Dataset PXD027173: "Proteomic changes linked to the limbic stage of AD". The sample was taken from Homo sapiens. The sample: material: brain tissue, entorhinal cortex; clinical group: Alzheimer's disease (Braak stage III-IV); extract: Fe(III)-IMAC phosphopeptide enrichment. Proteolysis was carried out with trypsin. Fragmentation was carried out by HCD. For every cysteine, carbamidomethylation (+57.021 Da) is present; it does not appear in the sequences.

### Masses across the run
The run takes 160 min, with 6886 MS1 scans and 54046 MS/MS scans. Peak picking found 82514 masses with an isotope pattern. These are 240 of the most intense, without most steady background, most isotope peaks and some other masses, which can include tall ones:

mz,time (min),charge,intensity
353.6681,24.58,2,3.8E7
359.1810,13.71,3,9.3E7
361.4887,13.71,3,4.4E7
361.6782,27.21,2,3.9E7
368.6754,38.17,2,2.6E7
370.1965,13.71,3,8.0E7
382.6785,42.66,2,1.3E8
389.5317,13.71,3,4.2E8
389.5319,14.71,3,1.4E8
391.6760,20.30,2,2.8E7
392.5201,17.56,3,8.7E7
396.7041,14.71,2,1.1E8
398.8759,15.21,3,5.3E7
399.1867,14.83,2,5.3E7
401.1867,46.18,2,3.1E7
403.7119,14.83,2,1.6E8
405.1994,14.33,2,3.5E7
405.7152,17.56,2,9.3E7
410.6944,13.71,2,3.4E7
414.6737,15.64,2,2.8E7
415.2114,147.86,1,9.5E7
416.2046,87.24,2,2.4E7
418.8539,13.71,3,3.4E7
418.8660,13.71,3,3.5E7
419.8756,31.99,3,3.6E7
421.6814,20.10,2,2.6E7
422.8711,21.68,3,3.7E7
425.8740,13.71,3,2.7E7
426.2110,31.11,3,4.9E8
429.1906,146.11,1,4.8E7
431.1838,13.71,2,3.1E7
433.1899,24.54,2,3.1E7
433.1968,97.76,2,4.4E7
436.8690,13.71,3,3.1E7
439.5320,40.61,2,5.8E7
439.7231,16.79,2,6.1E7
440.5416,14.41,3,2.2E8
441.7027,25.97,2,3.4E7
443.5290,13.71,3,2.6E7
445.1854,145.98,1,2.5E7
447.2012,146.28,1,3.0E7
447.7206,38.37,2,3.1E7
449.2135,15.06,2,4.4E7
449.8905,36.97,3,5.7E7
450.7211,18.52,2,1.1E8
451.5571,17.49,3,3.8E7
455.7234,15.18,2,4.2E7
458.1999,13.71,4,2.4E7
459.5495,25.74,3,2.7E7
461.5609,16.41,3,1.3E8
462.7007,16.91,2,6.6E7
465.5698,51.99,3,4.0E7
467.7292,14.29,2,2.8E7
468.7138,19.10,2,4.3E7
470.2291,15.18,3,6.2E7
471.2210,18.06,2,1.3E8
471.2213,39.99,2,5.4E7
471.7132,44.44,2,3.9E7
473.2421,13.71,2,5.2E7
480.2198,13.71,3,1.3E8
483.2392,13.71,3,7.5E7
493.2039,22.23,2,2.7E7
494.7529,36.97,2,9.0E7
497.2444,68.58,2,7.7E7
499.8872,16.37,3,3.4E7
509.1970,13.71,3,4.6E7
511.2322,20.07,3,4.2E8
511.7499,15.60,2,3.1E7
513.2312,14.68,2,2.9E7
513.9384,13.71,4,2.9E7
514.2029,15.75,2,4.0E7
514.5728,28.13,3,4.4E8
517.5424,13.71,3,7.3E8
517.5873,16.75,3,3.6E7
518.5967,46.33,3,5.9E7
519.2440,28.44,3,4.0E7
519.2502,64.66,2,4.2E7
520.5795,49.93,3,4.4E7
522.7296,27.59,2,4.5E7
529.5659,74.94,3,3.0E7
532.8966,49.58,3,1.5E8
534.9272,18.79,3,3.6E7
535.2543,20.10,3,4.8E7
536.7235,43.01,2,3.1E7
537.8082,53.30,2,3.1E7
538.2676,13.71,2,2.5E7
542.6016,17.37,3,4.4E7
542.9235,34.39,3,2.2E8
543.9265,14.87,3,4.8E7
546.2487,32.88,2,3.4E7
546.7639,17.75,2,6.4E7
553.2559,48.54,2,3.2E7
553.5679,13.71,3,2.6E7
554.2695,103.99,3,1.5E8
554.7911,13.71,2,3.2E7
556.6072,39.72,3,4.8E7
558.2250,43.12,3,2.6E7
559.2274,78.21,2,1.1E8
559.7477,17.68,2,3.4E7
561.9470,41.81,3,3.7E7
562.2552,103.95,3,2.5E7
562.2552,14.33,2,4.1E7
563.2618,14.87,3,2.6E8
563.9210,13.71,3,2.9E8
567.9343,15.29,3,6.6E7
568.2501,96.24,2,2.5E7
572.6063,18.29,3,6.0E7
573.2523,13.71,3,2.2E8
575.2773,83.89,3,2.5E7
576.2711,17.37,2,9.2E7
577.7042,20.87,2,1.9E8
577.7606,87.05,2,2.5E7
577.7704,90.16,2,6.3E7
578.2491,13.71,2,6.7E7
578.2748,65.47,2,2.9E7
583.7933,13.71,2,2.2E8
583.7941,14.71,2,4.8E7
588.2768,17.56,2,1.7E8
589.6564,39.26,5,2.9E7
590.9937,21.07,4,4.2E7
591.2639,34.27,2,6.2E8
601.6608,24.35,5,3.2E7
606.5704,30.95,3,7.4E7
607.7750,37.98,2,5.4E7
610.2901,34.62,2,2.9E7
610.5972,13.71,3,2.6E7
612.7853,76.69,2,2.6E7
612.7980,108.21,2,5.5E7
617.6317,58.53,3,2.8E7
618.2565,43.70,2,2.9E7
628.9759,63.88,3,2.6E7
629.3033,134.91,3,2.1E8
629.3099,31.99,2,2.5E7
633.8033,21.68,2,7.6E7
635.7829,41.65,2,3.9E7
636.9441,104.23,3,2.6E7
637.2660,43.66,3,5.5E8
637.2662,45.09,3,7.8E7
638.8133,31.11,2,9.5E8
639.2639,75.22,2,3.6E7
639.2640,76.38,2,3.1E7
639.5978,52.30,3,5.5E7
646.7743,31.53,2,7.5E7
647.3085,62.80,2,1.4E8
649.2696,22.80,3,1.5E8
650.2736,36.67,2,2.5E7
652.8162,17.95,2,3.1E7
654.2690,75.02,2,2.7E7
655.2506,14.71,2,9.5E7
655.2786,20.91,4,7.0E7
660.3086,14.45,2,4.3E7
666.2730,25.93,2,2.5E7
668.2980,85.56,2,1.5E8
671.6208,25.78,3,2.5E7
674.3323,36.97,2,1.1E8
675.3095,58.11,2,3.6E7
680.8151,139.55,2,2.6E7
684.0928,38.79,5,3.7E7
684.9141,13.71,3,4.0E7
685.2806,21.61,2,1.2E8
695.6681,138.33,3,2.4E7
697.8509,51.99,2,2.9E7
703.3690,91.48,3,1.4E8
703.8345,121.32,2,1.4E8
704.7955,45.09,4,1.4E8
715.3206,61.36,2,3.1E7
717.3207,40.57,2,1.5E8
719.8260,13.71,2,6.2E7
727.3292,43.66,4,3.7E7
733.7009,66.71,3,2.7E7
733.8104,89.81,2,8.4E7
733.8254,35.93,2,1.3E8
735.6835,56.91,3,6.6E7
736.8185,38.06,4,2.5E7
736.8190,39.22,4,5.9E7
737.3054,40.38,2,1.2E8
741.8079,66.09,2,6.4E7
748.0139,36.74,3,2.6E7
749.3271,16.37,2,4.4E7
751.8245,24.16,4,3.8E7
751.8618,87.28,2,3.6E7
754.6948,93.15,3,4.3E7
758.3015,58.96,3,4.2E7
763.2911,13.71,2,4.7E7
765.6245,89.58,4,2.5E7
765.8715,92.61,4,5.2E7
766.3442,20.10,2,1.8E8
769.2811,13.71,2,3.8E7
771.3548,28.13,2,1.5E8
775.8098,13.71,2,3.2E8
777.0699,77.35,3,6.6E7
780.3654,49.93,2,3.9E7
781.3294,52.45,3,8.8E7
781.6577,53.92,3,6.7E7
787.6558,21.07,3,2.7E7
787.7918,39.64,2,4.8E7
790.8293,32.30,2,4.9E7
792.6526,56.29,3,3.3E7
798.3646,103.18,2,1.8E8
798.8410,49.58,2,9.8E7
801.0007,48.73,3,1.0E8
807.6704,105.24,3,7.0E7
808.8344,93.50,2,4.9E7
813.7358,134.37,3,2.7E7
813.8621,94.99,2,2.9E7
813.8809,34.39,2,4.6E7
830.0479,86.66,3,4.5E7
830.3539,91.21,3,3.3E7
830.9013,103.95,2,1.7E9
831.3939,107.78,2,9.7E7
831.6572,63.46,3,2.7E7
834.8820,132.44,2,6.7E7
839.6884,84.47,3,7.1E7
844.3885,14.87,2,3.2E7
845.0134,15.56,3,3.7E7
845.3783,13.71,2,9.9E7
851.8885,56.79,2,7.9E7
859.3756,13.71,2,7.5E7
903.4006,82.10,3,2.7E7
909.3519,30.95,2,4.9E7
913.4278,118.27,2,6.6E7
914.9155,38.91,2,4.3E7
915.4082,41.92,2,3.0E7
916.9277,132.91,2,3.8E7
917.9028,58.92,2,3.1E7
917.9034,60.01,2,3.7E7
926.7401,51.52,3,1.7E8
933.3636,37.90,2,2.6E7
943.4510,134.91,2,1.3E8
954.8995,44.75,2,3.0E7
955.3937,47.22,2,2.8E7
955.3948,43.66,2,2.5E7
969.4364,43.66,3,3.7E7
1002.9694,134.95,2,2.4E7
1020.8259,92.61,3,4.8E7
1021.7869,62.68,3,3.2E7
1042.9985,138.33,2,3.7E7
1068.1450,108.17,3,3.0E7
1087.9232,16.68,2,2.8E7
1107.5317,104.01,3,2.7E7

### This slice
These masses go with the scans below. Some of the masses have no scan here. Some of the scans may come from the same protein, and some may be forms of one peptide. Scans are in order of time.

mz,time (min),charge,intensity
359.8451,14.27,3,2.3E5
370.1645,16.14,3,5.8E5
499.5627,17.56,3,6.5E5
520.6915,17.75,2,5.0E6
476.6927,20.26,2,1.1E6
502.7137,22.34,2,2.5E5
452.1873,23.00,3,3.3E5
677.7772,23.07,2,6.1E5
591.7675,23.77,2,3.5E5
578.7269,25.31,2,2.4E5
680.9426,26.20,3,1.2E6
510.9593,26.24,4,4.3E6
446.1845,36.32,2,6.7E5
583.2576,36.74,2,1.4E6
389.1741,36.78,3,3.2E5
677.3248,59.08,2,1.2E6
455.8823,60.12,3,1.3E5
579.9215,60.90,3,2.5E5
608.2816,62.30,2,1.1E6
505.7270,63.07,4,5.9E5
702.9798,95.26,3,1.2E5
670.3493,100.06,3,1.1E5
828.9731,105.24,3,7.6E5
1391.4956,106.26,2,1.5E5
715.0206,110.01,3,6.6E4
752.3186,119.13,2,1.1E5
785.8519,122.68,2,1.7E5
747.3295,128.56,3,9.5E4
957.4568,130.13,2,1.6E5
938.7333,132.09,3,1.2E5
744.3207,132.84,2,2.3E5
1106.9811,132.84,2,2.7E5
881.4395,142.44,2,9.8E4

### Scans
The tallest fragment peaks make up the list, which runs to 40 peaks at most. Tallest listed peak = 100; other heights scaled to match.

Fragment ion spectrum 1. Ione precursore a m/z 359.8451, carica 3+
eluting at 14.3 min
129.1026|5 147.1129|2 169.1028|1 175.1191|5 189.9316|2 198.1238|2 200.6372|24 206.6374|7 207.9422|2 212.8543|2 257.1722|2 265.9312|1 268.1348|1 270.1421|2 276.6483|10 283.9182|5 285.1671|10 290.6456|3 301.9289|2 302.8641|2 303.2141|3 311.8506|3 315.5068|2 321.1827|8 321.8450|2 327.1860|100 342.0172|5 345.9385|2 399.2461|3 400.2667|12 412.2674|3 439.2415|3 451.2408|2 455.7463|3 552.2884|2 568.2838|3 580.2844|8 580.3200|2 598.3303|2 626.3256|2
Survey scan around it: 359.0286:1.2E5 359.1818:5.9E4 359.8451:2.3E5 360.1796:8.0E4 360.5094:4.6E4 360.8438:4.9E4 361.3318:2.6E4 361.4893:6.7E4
Potential peptides: {"RQPS[+79.9663]EPKR": "99%"}
Source protein: Ras-related protein Rab-22A (RAB22A, Q9UL26)
What each peak is:
mz,ion
175.1191,y1
200.6372,y3(2+)
257.1722,a2
285.1671,b2
290.6456,b5-98(2+)
303.2141,y2
327.1860,parent-98(3+)
400.2667,y3
451.2408,b4-98
580.2844,b5-98
598.3303,y5-98

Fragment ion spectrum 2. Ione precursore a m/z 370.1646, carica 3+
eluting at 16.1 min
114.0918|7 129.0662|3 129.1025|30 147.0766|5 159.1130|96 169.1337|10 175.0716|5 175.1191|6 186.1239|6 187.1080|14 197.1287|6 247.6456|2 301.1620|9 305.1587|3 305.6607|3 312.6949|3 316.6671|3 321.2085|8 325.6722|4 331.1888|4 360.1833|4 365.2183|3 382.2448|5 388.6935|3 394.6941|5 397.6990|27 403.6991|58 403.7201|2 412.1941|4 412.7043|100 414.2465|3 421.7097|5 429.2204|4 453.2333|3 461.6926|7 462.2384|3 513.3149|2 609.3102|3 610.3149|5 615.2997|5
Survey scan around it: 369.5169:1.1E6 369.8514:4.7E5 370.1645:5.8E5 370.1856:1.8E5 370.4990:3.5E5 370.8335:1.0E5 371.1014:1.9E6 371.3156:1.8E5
Potential peptides: {"SVSSS[+79.9663]SYRR": "50%", "SVSSSS[+79.9663]YRR": "30%", "SVS[+79.9663]SSSYRR": "10%", "SVSS[+79.9663]SSYRR": "5%"}
Source protein: Vimentin (VIM, P08670)
What each peak is (best match):
mz,ion
147.0766,internal SS-28
159.1130,a2
175.0716,internal SS
175.1191,y1
187.1080,b2
247.6456,y3(2+)
325.6722,y5-98(2+)
412.7043,y7-98(2+)
461.6926,y7(2+)
462.2384,y8-98(2+)

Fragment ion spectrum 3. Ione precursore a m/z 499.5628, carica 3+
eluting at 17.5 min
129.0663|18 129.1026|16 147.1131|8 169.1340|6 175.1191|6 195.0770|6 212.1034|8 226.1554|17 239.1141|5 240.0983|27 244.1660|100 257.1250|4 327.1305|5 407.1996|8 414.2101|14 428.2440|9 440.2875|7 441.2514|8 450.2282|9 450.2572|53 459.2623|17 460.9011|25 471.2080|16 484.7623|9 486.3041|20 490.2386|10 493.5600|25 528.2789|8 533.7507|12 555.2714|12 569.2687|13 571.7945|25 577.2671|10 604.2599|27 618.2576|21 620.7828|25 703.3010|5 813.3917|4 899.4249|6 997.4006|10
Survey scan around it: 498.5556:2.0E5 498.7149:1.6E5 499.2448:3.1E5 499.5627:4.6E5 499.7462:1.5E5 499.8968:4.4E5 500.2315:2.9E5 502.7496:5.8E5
Potential peptides: {"QQSSSSRES[+79.9663]PVPK": "80%", "QQSSSS[+79.9663]RESPVPK": "15%"}
Source protein: Ras GTPase-activating protein nGAP (RASAL2, Q9UJF2)
What each peak is (best match):
mz,ion
129.1026,y1-18
147.1131,y1
226.1554,y2-18
239.1141,b2-18
240.0983,b2-17
244.1660,y2
257.1250,b2
327.1305,b3-17
440.2875,y4
441.2514,y8-98(2+)
484.7623,y9-98(2+)
490.2386,y8(2+)
493.5600,parent-18(3+)
528.2789,y10-98(2+)
533.7507,y9(2+)
571.7945,y11-98(2+)
577.2671,y10(2+)
618.2576,b11-18(2+)
620.7828,y11(2+)

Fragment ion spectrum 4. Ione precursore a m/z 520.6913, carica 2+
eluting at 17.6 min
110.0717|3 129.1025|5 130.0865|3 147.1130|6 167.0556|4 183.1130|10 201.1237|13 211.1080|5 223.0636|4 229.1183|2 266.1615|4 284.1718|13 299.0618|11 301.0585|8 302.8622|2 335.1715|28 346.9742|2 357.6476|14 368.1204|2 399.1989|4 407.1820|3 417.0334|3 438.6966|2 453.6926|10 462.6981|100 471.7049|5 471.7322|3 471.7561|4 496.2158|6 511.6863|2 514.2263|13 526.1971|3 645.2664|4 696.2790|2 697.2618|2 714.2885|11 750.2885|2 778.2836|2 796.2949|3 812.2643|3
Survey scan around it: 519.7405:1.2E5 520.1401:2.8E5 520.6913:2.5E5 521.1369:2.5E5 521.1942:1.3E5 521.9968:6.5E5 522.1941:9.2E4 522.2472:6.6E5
Potential peptides: {"EVS[+79.9663]MDDHK": "99%"}
Source protein: Sodium/potassium-transporting ATPase subunit alpha-1 (ATP1A1, P05023)
What each peak is:
mz,ion
110.0717,immonium H
129.1025,y1-18
130.0865,y1-17
147.1130,y1
201.1237,a2
211.1080,b2-18
229.1183,b2
266.1615,y2-18
284.1718,y2
357.6476,y6-98(2+)
368.1204,a3
399.1989,y3
407.1820,y7-98(2+)
471.7049,parent-98(2+)
496.2158,y4-18
511.6863,parent-18(2+)
514.2263,y4
645.2664,y5
714.2885,y6-98
796.2949,b7-98
812.2643,y6

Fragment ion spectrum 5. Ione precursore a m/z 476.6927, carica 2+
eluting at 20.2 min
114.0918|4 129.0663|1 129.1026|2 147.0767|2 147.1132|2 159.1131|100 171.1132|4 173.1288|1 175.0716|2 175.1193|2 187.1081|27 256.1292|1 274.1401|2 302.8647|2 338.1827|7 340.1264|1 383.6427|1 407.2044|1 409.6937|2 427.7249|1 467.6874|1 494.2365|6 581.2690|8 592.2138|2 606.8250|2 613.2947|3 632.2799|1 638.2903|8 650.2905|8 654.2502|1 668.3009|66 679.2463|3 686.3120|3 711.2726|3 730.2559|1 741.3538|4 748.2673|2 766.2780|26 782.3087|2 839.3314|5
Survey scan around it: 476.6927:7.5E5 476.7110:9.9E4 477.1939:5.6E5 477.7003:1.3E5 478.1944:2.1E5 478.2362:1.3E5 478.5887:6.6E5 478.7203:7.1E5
Potential peptides: {"SVSSSS[+79.9663]YR": "75%", "SVSSS[+79.9663]SYR": "25%"}
Source protein: Vimentin (VIM, P08670)
What each peak is (best match):
mz,ion
147.0767,internal SS-28
159.1131,a2
175.0716,internal SS
175.1193,y1
187.1081,b2
256.1292,b3-18
274.1401,b3
338.1827,y2
340.1264,y5(2+)
383.6427,y6(2+)
407.2044,y3-98
467.6874,parent-18(2+)
494.2365,y4-98
581.2690,y5-98
592.2138,y4
668.3009,y6-98
679.2463,y5
748.2673,y6-18
766.2780,y6

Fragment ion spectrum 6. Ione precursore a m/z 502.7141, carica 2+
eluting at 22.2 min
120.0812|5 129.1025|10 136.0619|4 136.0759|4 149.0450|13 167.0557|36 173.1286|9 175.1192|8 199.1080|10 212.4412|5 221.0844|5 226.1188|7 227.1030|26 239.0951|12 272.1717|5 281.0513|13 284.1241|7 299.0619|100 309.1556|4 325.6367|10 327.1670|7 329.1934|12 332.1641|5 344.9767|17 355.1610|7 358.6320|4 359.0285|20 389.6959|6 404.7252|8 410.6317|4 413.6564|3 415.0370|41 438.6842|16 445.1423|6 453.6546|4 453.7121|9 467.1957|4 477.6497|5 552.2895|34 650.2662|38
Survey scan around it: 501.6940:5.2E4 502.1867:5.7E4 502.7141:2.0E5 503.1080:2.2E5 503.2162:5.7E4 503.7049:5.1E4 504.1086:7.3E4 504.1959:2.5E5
Potential peptides: {"AGPEPGS[+79.9663]PGR": "99%"}
Source protein: Vacuolar protein sorting-associated protein 37D (VPS37D, Q86XT2)
What each peak is:
mz,ion
175.1192,y1
226.1188,b3
284.1241,internal GPE
325.6367,y6(2+)
327.1670,a4
329.1934,y3
355.1610,b4
389.6959,y8-98(2+)
438.6842,y8(2+)
467.1957,y9(2+)
552.2895,y6-98
650.2662,y6

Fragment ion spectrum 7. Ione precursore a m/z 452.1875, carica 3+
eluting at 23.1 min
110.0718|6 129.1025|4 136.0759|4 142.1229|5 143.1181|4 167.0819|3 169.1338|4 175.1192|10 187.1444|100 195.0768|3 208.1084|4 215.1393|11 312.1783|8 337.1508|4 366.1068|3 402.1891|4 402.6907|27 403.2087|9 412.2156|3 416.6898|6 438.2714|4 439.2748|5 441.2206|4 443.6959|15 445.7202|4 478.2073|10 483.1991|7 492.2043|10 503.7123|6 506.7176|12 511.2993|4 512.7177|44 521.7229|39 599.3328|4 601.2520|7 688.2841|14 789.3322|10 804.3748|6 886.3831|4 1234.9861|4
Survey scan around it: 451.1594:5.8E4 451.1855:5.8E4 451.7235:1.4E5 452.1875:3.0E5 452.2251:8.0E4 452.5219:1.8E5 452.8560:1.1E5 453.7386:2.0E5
Potential peptides: {"TISS[+79.9663]PTSCEHR": "95%"}
Source protein: Sprouty-related, EVH1 domain-containing protein 2 (SPRED2, Q7Z698)
What each peak is:
mz,ion
110.0718,immonium H
175.1192,y1
187.1444,a2
215.1393,b2
312.1783,y2
366.1068,internal S[+79.9663]PT
441.2206,y3
443.6959,y7(2+)
478.2073,y8-98(2+)
521.7229,y9-98(2+)
601.2520,y4
688.2841,y5
789.3322,y6
886.3831,y7

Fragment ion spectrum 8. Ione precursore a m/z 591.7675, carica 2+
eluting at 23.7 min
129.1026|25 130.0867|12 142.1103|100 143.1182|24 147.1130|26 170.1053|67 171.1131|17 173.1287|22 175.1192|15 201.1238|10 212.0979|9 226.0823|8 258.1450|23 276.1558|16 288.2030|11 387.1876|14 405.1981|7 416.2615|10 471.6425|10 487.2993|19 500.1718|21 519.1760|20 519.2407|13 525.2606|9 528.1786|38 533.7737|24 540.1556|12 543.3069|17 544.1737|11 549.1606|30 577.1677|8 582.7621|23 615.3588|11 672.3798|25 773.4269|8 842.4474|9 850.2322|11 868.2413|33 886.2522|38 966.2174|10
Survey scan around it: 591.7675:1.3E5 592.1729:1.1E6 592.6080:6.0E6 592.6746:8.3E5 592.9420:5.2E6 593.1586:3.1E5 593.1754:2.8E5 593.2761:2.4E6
Potential peptides: {"QNS[+79.9663]TGQAQIR": "98%"}
Source protein: Ras GTPase-activating protein nGAP (RASAL2, Q9UJF2)
What each peak is:
mz,ion
175.1192,y1
226.0823,b2-17
288.2030,y2
416.2615,y3
487.2993,y4
582.7621,parent-18(2+)
615.3588,y5
672.3798,y6
773.4269,y7
842.4474,y8-98

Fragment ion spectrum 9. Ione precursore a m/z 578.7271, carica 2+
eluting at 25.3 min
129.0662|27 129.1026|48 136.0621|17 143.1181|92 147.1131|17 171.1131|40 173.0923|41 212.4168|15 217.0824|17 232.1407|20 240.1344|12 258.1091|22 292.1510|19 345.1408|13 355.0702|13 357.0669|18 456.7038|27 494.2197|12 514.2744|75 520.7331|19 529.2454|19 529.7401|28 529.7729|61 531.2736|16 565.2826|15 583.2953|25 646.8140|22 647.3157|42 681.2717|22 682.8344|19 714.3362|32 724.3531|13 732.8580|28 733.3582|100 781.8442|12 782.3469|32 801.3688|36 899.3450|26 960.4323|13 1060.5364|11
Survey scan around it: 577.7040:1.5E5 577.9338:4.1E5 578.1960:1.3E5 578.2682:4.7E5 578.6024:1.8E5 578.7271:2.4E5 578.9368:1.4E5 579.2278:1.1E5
Potential peptides: {"AGESMS[+79.9663]PGQGR": "99%"}
Source protein: Ryanodine receptor 2 (RYR2, Q92736)
What each peak is:
mz,ion
129.0662,b2
232.1407,y2
258.1091,b3
292.1510,y6-98(2+)
345.1408,b4
494.2197,y10-98(2+)
514.2744,y5
529.7401,parent-98(2+)
583.2953,y6-98
681.2717,y6
714.3362,y7-98
801.3688,y8-98
899.3450,y8

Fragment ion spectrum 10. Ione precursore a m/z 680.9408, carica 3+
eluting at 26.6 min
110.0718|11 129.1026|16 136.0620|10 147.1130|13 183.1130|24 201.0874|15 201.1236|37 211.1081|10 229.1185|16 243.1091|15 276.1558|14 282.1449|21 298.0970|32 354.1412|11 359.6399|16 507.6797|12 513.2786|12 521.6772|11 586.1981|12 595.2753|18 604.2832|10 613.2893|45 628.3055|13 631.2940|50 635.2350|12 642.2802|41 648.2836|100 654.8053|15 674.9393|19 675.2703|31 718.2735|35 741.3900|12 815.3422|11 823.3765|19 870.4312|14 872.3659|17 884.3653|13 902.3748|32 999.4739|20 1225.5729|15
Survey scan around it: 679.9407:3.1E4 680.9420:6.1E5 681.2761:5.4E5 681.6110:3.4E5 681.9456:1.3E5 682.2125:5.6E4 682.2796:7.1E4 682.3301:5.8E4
Potential peptides: {"CHAEHT[+79.9663]PEEEIDHTGAK": "99%"}
Source protein: Heat shock 70 kDa protein 4L (HSPA4L, O95757)
What each peak is:
mz,ion
110.0718,immonium H
129.1026,y1-18
147.1130,y1
201.0874,internal AE
201.1236,y2-17
229.1185,internal ID
298.0970,b2
354.1412,internal DHT
359.6399,b6-98(2+)
513.2786,y5
521.6772,b8(2+)
586.1981,b9(2+)
604.2832,y11-18(2+)
613.2893,y11(2+)
628.3055,y6
635.2350,b5
648.2836,parent-98(3+)
654.8053,y12-98(2+)
674.9393,parent-18(3+)
675.2703,parent-17(3+)
718.2735,b6-98
741.3900,y7
823.3765,y15-98(2+)
870.4312,y8
872.3659,y15(2+)
999.4739,y9
1225.5729,y11

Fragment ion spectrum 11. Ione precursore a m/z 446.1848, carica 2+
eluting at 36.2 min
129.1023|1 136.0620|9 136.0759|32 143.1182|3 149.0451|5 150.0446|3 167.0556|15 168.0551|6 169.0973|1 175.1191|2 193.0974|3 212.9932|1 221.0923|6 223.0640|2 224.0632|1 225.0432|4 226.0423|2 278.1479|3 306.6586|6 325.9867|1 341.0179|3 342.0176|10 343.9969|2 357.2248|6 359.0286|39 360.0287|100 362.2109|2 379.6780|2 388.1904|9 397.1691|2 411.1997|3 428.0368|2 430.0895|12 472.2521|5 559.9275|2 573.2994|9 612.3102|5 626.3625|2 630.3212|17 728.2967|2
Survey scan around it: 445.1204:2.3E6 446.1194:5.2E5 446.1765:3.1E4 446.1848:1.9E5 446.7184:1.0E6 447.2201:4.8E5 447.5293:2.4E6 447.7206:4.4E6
Potential peptides: {"YGTDLS[+79.9663]R": "98%"}
Source protein: Sodium/potassium-transporting ATPase subunit alpha-1 (ATP1A1, P05023)
What each peak is:
mz,ion
136.0759,immonium Y
175.1191,y1
193.0974,a2
221.0923,b2
357.2248,y3-98
472.2521,y4-98
573.2994,y5-98
630.3212,y6-98
728.2967,y6

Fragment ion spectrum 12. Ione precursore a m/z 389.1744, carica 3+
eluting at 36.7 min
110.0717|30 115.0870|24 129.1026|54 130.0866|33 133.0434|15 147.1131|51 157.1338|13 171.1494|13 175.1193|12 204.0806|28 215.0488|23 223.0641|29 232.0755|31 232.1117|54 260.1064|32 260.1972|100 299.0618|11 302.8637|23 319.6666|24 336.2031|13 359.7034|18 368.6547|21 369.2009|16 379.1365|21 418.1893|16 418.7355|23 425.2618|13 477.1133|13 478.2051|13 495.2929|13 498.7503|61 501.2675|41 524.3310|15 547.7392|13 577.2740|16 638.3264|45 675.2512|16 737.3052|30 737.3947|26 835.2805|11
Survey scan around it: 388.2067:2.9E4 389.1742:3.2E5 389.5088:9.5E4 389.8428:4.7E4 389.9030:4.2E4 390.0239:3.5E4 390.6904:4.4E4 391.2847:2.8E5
Potential peptides: {"ACVVHGS[+79.9663]DLK": "99%"}
Source protein: Sodium/potassium-transporting ATPase subunit alpha-1 (ATP1A1, P05023) (or a close relative)
What each peak is:
mz,ion
110.0717,immonium H
129.1026,y1-18
130.0866,y1-17
133.0434,immonium C(cam)
147.1131,y1
204.0806,a2
232.0755,b2
232.1117,internal CV-28
260.1064,internal CV
260.1972,y2
319.6666,y6-98(2+)
336.2031,internal VVH
368.6547,y6(2+)
369.2009,y7-98(2+)
418.1893,y7(2+)
418.7355,y8-98(2+)
477.1133,internal HGS[+79.9663]D
498.7503,y9-98(2+)
501.2675,y5-98
547.7392,y9(2+)
638.3264,y6-98
737.3947,y7-98

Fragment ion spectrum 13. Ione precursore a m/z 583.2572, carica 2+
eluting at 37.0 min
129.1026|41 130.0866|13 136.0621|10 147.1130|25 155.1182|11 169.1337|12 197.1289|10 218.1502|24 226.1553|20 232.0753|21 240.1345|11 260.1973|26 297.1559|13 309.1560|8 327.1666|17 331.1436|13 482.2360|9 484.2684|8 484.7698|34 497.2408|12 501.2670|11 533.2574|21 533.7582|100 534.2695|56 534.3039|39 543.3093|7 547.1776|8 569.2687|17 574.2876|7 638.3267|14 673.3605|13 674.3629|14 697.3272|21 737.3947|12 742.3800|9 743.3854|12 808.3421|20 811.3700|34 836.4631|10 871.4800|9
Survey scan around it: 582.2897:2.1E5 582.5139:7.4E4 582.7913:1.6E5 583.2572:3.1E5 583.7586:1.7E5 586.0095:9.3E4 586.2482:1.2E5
The same neutral mass as scan 12, at another charge and at about the same time. Shared peaks include that scan's b2, y1 and y2.
Potential peptides: {"ACVVHGS[+79.9663]DLK": "99%"}
Source protein: Sodium/potassium-transporting ATPase subunit alpha-1 (ATP1A1, P05023) (or a close relative)
What each peak is:
mz,ion
129.1026,y1-18
130.0866,y1-17
147.1130,y1
232.0753,b2
260.1973,y2
331.1436,b3
501.2670,y5-98
534.2695,parent-98(2+)
638.3267,y6-98
737.3947,y7-98
808.3421,b8-98
836.4631,y8-98

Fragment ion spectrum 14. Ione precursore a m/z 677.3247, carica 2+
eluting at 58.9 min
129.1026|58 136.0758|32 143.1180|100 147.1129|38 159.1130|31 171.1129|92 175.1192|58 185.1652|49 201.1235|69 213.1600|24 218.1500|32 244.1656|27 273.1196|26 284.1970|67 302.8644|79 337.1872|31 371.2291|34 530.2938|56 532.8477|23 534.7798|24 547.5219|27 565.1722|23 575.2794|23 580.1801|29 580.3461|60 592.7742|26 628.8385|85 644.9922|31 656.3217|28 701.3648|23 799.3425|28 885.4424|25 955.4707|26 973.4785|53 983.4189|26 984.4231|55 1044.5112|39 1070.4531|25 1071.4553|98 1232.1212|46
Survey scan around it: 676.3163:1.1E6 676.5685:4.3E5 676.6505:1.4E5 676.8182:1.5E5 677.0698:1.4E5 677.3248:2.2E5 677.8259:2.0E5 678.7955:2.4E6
Potential peptides: {"GLLSGQTS[+79.9663]PTNAK": "75%", "GLLSGQT[+79.9663]SPTNAK": "25%"}
Source protein: BLOC-1-related complex subunit 5 (BORCS5, Q969J3)
What each peak is (best match):
mz,ion
129.1026,y1-18
143.1180,a2
147.1129,y1
171.1129,b2
201.1235,y2-17
218.1500,y2
273.1196,internal SGQ
284.1970,b3
371.2291,b4
530.2938,y5
885.4424,y9-98
983.4189,y9
1070.4531,y10

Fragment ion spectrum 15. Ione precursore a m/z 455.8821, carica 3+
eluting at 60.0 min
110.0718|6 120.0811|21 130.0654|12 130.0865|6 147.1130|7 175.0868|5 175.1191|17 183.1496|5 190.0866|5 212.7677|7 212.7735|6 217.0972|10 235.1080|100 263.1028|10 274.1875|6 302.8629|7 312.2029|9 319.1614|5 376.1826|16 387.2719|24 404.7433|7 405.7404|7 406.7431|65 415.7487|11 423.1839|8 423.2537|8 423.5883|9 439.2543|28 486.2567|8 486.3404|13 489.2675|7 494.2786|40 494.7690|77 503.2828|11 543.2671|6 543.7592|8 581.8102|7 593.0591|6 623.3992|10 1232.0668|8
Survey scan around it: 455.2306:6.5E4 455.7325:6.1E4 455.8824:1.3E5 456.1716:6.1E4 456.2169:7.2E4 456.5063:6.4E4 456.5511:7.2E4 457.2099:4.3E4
Potential peptides: {"DFQS[+79.9663]GQHVIVR": "99%"}
Source protein: Vesicle-fusing ATPase (NSF, P46459)
What each peak is:
mz,ion
110.0718,immonium H
120.0811,immonium F
175.1191,y1
235.1080,a2
263.1028,b2
274.1875,y2
312.2029,y5(2+)
387.2719,y3
404.7433,y7(2+)
439.2543,y8-98(2+)
486.3404,y4
503.2828,y9-98(2+)
543.2671,y9-18(2+)
543.7592,y9-17(2+)
623.3992,y5

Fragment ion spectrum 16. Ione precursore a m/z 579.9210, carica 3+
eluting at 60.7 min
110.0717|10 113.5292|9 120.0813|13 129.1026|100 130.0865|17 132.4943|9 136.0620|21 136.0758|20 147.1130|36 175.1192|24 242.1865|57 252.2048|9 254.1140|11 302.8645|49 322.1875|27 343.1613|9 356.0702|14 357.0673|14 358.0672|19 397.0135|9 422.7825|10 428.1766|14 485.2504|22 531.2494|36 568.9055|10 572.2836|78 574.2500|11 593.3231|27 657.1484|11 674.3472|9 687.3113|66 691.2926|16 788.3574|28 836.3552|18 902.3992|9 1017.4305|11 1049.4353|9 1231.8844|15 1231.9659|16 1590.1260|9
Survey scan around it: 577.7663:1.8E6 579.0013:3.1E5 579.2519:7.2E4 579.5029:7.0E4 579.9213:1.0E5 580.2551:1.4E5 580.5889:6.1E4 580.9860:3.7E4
Potential peptides: {"LKS[+79.9663]PSQDNTDSYFR": "75%", "LKSPS[+79.9663]QDNTDSYFR": "25%"}
Source protein: Ras GTPase-activating protein nGAP (RASAL2, Q9UJF2)
What each peak is (best match):
mz,ion
120.0813,immonium F
136.0758,immonium Y
175.1192,y1
242.1865,b2
322.1875,y2
428.1766,internal PSQD
485.2504,y3
572.2836,y4
574.2500,parent-17(3+)
687.3113,y5
788.3574,y6
836.3552,b7
902.3992,y7
1017.4305,y8

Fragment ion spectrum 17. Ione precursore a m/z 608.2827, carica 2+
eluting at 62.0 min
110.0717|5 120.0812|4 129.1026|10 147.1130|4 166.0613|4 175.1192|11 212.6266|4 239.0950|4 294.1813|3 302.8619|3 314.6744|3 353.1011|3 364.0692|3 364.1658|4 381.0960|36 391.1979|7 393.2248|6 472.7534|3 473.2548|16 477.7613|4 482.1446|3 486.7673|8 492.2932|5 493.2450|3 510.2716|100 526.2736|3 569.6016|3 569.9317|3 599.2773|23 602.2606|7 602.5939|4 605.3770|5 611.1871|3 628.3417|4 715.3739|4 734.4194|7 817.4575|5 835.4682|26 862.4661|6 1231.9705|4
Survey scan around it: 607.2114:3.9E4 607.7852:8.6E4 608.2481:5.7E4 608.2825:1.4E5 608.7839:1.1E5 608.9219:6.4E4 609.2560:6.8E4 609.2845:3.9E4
Potential peptides: {"Y[+79.9663]HTEIVFAR": "99%"}
Source protein: Sodium/potassium-transporting ATPase subunit alpha-1 (ATP1A1, P05023)
What each peak is:
mz,ion
110.0717,immonium H
120.0812,immonium F
175.1192,y1
353.1011,a2
381.0960,b2
393.2248,y3
477.7613,y8-18(2+)
482.1446,b3
486.7673,y8(2+)
492.2932,y4
599.2773,parent-18(2+)
605.3770,y5
611.1871,b4
734.4194,y6
817.4575,y7-18
835.4682,y7

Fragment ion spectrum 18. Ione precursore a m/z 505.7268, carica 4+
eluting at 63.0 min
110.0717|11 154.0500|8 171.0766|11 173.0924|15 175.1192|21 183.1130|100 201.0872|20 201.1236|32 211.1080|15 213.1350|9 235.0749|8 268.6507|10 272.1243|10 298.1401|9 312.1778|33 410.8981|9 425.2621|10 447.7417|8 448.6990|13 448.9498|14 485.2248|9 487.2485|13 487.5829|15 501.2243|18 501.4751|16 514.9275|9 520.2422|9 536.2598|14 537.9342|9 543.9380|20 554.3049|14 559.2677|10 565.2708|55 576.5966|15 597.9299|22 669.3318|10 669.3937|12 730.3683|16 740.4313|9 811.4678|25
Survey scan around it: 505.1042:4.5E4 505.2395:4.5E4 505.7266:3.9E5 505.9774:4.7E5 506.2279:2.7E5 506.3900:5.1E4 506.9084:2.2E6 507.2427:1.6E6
Potential peptides: {"EVSM[+15.9949]DDHKLS[+79.9663]LDELHR": "80%", "EVS[+79.9663]M[+15.9949]DDHKLSLDELHR": "10%"}
Source protein: Sodium/potassium-transporting ATPase subunit alpha-1 (ATP1A1, P05023)
What each peak is (best match):
mz,ion
110.0717,immonium H
175.1192,y1
201.1236,a2
211.1080,b2-18
213.1350,y3(2+)
268.6507,y4-18(2+)
298.1401,b3-18
312.1778,y2
425.2621,y3
448.6990,y14(4+)
448.9498,y14(4+) isotope
501.2243,parent-18(4+)
501.4751,parent-17(4+)
554.3049,y4
597.9299,y14(3+)
669.3318,y5
730.3683,y12-98(2+)

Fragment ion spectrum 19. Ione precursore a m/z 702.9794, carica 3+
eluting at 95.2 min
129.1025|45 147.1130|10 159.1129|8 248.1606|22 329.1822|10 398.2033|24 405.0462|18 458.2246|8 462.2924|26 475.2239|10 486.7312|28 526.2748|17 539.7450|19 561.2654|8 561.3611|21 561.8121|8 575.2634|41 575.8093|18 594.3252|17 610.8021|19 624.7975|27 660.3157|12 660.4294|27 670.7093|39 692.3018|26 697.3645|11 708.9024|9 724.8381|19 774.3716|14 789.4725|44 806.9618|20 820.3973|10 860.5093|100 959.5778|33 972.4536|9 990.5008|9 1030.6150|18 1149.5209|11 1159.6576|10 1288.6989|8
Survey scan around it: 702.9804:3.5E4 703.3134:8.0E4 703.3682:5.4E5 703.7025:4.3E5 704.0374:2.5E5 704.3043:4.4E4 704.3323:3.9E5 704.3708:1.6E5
Potential peptides: {"MLDVT[+79.9663]M[+15.9949]LQEEKEEQMR isolated at M+1": "40%", "something else": "60%"}
Source protein: Son of sevenless homolog 1 (SOS1, Q07889), if the peptide is right
What each peak is:
mz,ion
475.2239,y7(2+)
539.7450,y8(2+)
660.3157,y10(2+)
692.3018,y5
820.3973,y6

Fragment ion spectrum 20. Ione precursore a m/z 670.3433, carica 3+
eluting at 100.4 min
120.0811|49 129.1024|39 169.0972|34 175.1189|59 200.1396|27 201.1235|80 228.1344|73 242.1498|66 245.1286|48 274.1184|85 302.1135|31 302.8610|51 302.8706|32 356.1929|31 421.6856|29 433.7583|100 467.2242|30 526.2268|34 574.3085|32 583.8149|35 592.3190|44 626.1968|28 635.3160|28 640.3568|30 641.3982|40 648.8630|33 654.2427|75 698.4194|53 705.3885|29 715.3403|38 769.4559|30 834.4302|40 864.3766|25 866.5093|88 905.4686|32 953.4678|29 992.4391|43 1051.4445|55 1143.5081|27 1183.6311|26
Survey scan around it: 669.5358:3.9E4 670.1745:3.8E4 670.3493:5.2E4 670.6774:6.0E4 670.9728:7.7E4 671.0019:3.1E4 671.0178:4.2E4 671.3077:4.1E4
Potential peptides: {"LTHVDS[+79.9663]PLEAPAGPLGQVK": "80%", "LT[+79.9663]HVDSPLEAPAGPLGQVK": "10%"}
Source protein: Extended synaptotagmin-1 (ESYT1, Q9BSJ8)
What each peak is (best match):
mz,ion
129.1024,y1-18
433.7583,y9(2+)
635.3160,b6-98
641.3982,y6
698.4194,y7
769.4559,y8
866.5093,y9
1143.5081,b10

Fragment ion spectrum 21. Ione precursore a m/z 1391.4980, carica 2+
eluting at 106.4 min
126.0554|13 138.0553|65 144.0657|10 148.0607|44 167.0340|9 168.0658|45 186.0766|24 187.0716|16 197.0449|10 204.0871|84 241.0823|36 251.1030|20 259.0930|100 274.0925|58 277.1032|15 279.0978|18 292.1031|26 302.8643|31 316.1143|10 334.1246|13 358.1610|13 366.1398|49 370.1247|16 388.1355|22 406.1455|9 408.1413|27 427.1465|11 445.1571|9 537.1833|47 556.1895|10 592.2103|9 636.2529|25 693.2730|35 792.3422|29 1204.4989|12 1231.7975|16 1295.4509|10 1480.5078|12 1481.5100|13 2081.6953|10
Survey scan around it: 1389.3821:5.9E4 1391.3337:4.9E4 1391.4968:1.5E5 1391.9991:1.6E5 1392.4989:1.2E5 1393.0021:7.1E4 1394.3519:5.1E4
Potential peptides: not identified

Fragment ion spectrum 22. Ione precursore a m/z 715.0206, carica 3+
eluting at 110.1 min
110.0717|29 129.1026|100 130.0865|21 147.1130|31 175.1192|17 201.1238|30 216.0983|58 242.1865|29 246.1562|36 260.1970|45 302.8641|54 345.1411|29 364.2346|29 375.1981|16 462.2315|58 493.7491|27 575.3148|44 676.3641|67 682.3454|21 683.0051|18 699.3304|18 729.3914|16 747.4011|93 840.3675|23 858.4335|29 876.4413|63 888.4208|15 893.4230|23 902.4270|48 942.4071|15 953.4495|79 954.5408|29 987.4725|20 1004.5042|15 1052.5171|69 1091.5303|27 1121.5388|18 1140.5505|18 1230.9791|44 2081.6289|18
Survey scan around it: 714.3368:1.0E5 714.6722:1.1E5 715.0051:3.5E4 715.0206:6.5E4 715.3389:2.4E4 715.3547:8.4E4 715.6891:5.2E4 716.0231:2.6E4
Potential peptides: {"LLHPS[+79.9663]PDLVSQEATLSEAR": "99%"}
Source protein: C-Maf-inducing protein (CMIP, Q8IY22)
What each peak is:
mz,ion
110.0717,immonium H
175.1192,y1
201.1238,internal LS
216.0983,internal SQ
246.1562,y2
345.1411,internal SQE
364.2346,b3
375.1981,y3
462.2315,y4
493.7491,y9-18(2+)
575.3148,y5
676.3641,y6
729.3914,y7-18
747.4011,y7
840.3675,b7
858.4335,y8-18
876.4413,y8
953.4495,b8
954.5408,b9-98
987.4725,y9-17
1004.5042,y9
1052.5171,b9
1091.5303,y10
1121.5388,b10-18

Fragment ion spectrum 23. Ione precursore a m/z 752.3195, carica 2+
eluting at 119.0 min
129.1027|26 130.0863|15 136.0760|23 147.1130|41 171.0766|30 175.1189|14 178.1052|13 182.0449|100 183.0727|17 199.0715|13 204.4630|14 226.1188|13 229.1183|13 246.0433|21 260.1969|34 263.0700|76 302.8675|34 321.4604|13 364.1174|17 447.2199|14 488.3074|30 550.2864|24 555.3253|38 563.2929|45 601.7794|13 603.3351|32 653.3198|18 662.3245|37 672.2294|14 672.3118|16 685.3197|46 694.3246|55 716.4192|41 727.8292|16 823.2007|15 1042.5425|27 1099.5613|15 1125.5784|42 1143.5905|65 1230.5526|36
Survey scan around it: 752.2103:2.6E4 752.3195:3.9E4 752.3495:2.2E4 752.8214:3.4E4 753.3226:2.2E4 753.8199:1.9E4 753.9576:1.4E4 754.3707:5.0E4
Potential peptides: {"DM[+15.9949]TS[+79.9663]EQLDDILK": "99%"}
Source protein: Sodium/potassium-transporting ATPase subunit alpha-1 (ATP1A1, P05023)
What each peak is:
mz,ion
129.1027,y1-18
130.0863,y1-17
147.1130,y1
199.0715,b2-64
260.1969,y2
263.0700,b2
364.1174,b3
488.3074,y4
603.3351,y5
716.4192,y6
1042.5425,y9-98
1143.5905,y10-98

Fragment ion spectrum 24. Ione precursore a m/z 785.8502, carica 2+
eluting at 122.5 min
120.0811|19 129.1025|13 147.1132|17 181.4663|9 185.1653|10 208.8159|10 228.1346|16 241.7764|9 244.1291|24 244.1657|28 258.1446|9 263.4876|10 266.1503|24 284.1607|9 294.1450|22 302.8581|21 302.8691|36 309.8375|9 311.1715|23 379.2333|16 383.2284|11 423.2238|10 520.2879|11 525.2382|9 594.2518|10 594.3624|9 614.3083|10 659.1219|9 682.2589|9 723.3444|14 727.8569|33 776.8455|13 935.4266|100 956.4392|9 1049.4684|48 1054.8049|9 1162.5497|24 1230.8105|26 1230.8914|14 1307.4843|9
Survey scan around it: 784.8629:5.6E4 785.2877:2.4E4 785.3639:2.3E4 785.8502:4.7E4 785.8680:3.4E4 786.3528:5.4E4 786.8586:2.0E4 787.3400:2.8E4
Potential peptides: {"QS[+79.9663]IINPDWNFEK": "99%"}
Source protein: Vesicle-fusing ATPase (NSF, P46459)
What each peak is:
mz,ion
120.0811,immonium F
129.1025,y1-18
147.1132,y1
258.1446,y2-18
311.1715,b3-98
423.2238,y3
525.2382,y8(2+)
723.3444,y5
776.8455,parent-18(2+)
935.4266,y7
1049.4684,y8
1162.5497,y9

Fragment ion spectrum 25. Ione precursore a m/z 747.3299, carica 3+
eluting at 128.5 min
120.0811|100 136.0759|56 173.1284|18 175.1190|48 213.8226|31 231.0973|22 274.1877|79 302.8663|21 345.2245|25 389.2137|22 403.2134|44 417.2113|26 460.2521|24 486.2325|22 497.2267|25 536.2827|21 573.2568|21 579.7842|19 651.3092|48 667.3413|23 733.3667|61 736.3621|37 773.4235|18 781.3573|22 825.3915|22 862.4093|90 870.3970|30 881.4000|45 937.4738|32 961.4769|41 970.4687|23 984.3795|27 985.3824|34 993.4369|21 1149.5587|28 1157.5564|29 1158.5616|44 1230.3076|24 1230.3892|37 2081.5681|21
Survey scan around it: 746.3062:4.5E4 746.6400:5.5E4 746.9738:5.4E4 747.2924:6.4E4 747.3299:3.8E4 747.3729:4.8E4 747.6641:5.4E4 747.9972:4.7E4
Potential peptides: {"SHESLLS[+79.9663]PCSTVECLDLGR": "90%", "S[+79.9663]HESLLSPCSTVECLDLGR": "5%"}
Source protein: Ras GTPase-activating protein nGAP (RASAL2, Q9UJF2)
What each peak is (best match):
mz,ion
175.1190,y1
345.2245,y3
417.2113,b8-98(2+)
460.2521,y4
497.2267,b9-98(2+)
667.3413,b6
733.3667,y6
736.3621,b7-98
862.4093,y7
961.4769,y8
1149.5587,y10

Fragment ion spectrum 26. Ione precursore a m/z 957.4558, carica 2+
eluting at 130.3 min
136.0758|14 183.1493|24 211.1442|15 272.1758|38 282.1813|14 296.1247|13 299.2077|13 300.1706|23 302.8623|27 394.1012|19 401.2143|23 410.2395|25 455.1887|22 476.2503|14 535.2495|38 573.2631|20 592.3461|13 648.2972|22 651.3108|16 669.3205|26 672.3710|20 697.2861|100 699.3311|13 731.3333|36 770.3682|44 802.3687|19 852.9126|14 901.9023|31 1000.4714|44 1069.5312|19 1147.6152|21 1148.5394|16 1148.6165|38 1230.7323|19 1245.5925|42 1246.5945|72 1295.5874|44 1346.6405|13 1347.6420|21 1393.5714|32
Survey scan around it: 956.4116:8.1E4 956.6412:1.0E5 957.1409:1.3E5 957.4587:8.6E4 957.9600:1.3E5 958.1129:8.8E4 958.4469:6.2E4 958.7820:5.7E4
Potential peptides: {"DGPNALTPPPTT[+79.9663]PEWIK": "70%", "DGPNALTPPPT[+79.9663]TPEWIK": "20%"}
Source protein: Sodium/potassium-transporting ATPase subunit alpha-1 (ATP1A1, P05023)
What each peak is (best match):
mz,ion
455.1887,b5
651.3108,b7-18
669.3205,b7
672.3710,y5
1147.6152,y10-98
1148.5394,y9
1245.5925,y10
1346.6405,y11
1347.6420,y11 isotope

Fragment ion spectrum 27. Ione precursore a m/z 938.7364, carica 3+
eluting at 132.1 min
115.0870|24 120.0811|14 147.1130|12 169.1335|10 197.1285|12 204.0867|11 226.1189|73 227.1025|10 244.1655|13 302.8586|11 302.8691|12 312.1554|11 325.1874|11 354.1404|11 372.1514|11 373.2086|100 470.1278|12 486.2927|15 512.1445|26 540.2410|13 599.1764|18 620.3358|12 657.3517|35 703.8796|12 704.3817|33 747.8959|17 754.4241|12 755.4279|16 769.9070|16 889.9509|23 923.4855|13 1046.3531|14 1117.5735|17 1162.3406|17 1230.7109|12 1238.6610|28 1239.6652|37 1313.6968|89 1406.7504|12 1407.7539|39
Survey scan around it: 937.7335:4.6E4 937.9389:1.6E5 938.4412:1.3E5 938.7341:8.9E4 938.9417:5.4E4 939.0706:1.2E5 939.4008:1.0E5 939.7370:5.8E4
Potential peptides: {"[-17.0265]-QSSM[+15.9949]DS[+79.9663]EGNFNPQPVDTSNITIPEK": "35%", "[-17.0265]-QSS[+79.9663]M[+15.9949]DSEGNFNPQPVDTSNITIPEK": "30%", "[-17.0265]-QS[+79.9663]SM[+15.9949]DSEGNFNPQPVDTSNITIPEK": "25%"}
Source protein: Ryanodine receptor 2 (RYR2, Q92736)
What each peak is (best match):
mz,ion
120.0811,immonium F
147.1130,y1
312.1554,internal PVD
325.1874,internal QPV
373.2086,y3
486.2927,y4
657.3517,y12(2+)
769.9070,y14(2+)
1117.5735,y10
1162.3406,b10
1313.6968,y12

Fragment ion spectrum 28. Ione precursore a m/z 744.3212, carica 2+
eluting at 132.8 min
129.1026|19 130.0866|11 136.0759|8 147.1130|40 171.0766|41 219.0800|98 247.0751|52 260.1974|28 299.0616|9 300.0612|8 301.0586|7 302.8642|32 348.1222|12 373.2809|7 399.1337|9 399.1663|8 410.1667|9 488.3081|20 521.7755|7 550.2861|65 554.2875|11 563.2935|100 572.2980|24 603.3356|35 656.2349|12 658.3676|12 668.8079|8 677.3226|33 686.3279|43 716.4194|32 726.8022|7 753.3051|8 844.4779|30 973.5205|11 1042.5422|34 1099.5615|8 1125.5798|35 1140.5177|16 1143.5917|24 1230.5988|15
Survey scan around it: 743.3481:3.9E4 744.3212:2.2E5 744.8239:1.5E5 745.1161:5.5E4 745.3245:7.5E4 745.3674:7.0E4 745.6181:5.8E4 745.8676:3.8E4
Against scan 23, the neutral mass is about 16.00 Da lighter. The peaks in common include that scan's y1, y2, y4, y5 and y6. Moved by the same mass: that scan's b2 to 247.0751, b3 to 348.1222.
Potential peptides: {"DMTS[+79.9663]EQLDDILK": "99%"}
Source protein: Sodium/potassium-transporting ATPase subunit alpha-1 (ATP1A1, P05023)
What each peak is:
mz,ion
129.1026,y1-18
130.0866,y1-17
147.1130,y1
219.0800,a2
247.0751,b2
260.1974,y2
348.1222,b3
373.2809,y3
488.3081,y4
521.7755,y9-98(2+)
572.2980,y10-98(2+)
603.3356,y5
716.4194,y6
844.4779,y7
973.5205,y8
1042.5422,y9-98
1140.5177,y9
1143.5917,y10-98

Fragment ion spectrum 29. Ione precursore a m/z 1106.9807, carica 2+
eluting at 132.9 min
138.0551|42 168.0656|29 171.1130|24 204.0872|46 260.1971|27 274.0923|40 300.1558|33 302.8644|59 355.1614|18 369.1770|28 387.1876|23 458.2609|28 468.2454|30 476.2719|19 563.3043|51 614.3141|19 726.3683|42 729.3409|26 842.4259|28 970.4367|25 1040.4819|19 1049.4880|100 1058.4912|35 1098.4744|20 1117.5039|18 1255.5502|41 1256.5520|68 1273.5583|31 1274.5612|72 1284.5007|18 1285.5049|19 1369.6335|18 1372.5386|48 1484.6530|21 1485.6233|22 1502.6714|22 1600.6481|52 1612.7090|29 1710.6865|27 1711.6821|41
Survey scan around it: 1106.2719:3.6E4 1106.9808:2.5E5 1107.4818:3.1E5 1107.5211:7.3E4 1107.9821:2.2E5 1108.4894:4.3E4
Potential peptides: {"LGESVQDLSS[+79.9663]FDEYSSELK": "85%", "LGESVQDLS[+79.9663]SFDEYSSELK": "15%"}
Source protein: V-type proton ATPase subunit H (ATP6V1H, Q9UI12)
What each peak is (best match):
mz,ion
171.1130,b2
260.1971,y2
300.1558,b3
369.1770,b4-18
387.1876,b4
458.2609,y4-18
468.2454,b5-18
476.2719,y4
563.3043,y5
614.3141,b6
726.3683,y6
729.3409,b7
842.4259,b8
970.4367,y8
1098.4744,parent-17(2+)
1117.5039,y9
1273.5583,y11-98
1284.5007,y10
1285.5049,y10 isotope
1710.6865,y14-17
1711.6821,y14-17 isotope

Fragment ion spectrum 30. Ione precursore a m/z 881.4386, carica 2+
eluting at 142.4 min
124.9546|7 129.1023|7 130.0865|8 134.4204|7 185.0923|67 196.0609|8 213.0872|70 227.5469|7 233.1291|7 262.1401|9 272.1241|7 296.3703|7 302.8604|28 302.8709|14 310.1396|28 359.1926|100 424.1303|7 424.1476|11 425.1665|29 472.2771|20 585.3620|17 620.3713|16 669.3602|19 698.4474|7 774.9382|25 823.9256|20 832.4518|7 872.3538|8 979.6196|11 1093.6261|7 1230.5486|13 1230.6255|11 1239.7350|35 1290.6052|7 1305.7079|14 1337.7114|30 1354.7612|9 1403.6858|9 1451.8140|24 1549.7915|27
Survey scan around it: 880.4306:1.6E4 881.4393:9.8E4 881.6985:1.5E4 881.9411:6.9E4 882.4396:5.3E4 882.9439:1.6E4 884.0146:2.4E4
Potential peptides: {"DPPDPYVS[+79.9663]LLLLPDK": "99%"}
Source protein: Extended synaptotagmin-1 (ESYT1, Q9BSJ8)
What each peak is:
mz,ion
129.1023,y1-18
130.0865,y1-17
185.0923,a2
213.0872,b2
262.1401,y2
310.1396,b3
359.1926,y3
425.1665,b4
472.2771,y4
585.3620,y5
620.3713,y11-98(2+)
669.3602,y11(2+)
698.4474,y6
774.9382,y14-98(2+)
823.9256,y14(2+)
832.4518,parent-98(2+)
979.6196,y9-98
1239.7350,y11-98
1290.6052,b11
1305.7079,b12-98
1337.7114,y11
1354.7612,y12-98
1403.6858,b12
1451.8140,y13-98
1549.7915,y13

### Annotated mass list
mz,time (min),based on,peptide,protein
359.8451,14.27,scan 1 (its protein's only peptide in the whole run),RQPS[+79.9663]EPKR,RAB22A (rests on one peptide)
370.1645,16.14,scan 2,SVSSS[+79.9663]SYRR (site uncertain),VIM
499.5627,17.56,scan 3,QQSSSSRES[+79.9663]PVPK (site uncertain),RASAL2
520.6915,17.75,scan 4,EVS[+79.9663]MDDHK,ATP1A1
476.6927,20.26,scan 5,SVSSSS[+79.9663]YR (site uncertain),VIM
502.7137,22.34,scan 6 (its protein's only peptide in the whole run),AGPEPGS[+79.9663]PGR,VPS37D (rests on one peptide)
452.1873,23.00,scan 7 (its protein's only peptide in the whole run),TISS[+79.9663]PTSCEHR,SPRED2 (rests on one peptide)
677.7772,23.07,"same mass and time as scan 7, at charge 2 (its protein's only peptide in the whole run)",TISS[+79.9663]PTSCEHR,SPRED2 (rests on one peptide)
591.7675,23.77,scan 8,QNS[+79.9663]TGQAQIR,RASAL2
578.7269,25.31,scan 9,AGESMS[+79.9663]PGQGR,RYR2
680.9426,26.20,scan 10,CHAEHT[+79.9663]PEEEIDHTGAK,HSPA4L
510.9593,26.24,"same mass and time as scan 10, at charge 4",CHAEHT[+79.9663]PEEEIDHTGAK,HSPA4L
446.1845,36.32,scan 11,YGTDLS[+79.9663]R,ATP1A1
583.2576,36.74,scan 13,ACVVHGS[+79.9663]DLK,ATP1A1 (or a close relative)
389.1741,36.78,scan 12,ACVVHGS[+79.9663]DLK,ATP1A1 (or a close relative)
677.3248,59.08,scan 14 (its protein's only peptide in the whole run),GLLSGQTS[+79.9663]PTNAK (site uncertain),BORCS5 (rests on one peptide)
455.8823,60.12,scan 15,DFQS[+79.9663]GQHVIVR,NSF
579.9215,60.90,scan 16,LKS[+79.9663]PSQDNTDSYFR (site uncertain),RASAL2
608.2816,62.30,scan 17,Y[+79.9663]HTEIVFAR,ATP1A1
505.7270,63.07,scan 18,EVSM[+15.9949]DDHKLS[+79.9663]LDELHR (site uncertain),ATP1A1
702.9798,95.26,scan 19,MLDVT[+79.9663]M[+15.9949]LQEEKEEQMR isolated at M+1 (only a guess),"SOS1, if the peptide is right"
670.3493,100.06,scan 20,LTHVDS[+79.9663]PLEAPAGPLGQVK (site uncertain),ESYT1
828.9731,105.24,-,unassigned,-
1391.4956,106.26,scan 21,unassigned,-
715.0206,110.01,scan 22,LLHPS[+79.9663]PDLVSQEATLSEAR,CMIP
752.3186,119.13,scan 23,DM[+15.9949]TS[+79.9663]EQLDDILK,ATP1A1
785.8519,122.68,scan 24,QS[+79.9663]IINPDWNFEK,NSF
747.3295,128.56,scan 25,SHESLLS[+79.9663]PCSTVECLDLGR (site uncertain),RASAL2
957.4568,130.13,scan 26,DGPNALTPPPTT[+79.9663]PEWIK (site uncertain),ATP1A1
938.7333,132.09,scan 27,[-17.0265]-QSSM[+15.9949]DS[+79.9663]EGNFNPQPVDTSNITIPEK (site uncertain),RYR2
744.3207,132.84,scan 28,DMTS[+79.9663]EQLDDILK,ATP1A1
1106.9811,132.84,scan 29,LGESVQDLSS[+79.9663]FDEYSSELK (site uncertain),ATP6V1H
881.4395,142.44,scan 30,DPPDPYVS[+79.9663]LLLLPDK,ESYT1

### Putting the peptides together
- Scans 2 and 5: 2 peptides of Vimentin (VIM, P08670). These scans cover residues 5-13 of its 466 residues.
- Scans 3, 8, 16 and 25: 4 peptides of Ras GTPase-activating protein nGAP (RASAL2, Q9UJF2). These scans cover residues 89-107, 661-674, 862-871 and 920-932 of its 1139 residues.
- Scans 4, 11, 12, 13, 17, 18, 23, 26 and 28: 7 peptides of Sodium/potassium-transporting ATPase subunit alpha-1 (ATP1A1, P05023). These scans cover residues 38-53, 55-61, 75-91 and 662-692 of its 1023 residues. 1 of the peptides could also come from a close relative.
- Scans 9 and 27: 2 peptides of Ryanodine receptor 2 (RYR2, Q92736). These scans cover residues 1490-1500 and 2692-2716 of its 4967 residues.
- Scans 15 and 24: 2 peptides of Vesicle-fusing ATPase (NSF, P46459). These scans cover residues 28-38 and 206-217 of its 744 residues.
- Scans 20 and 30: 2 peptides of Extended synaptotagmin-1 (ESYT1, Q9BSJ8). These scans cover residues 958-976 and 1004-1018 of its 1104 residues.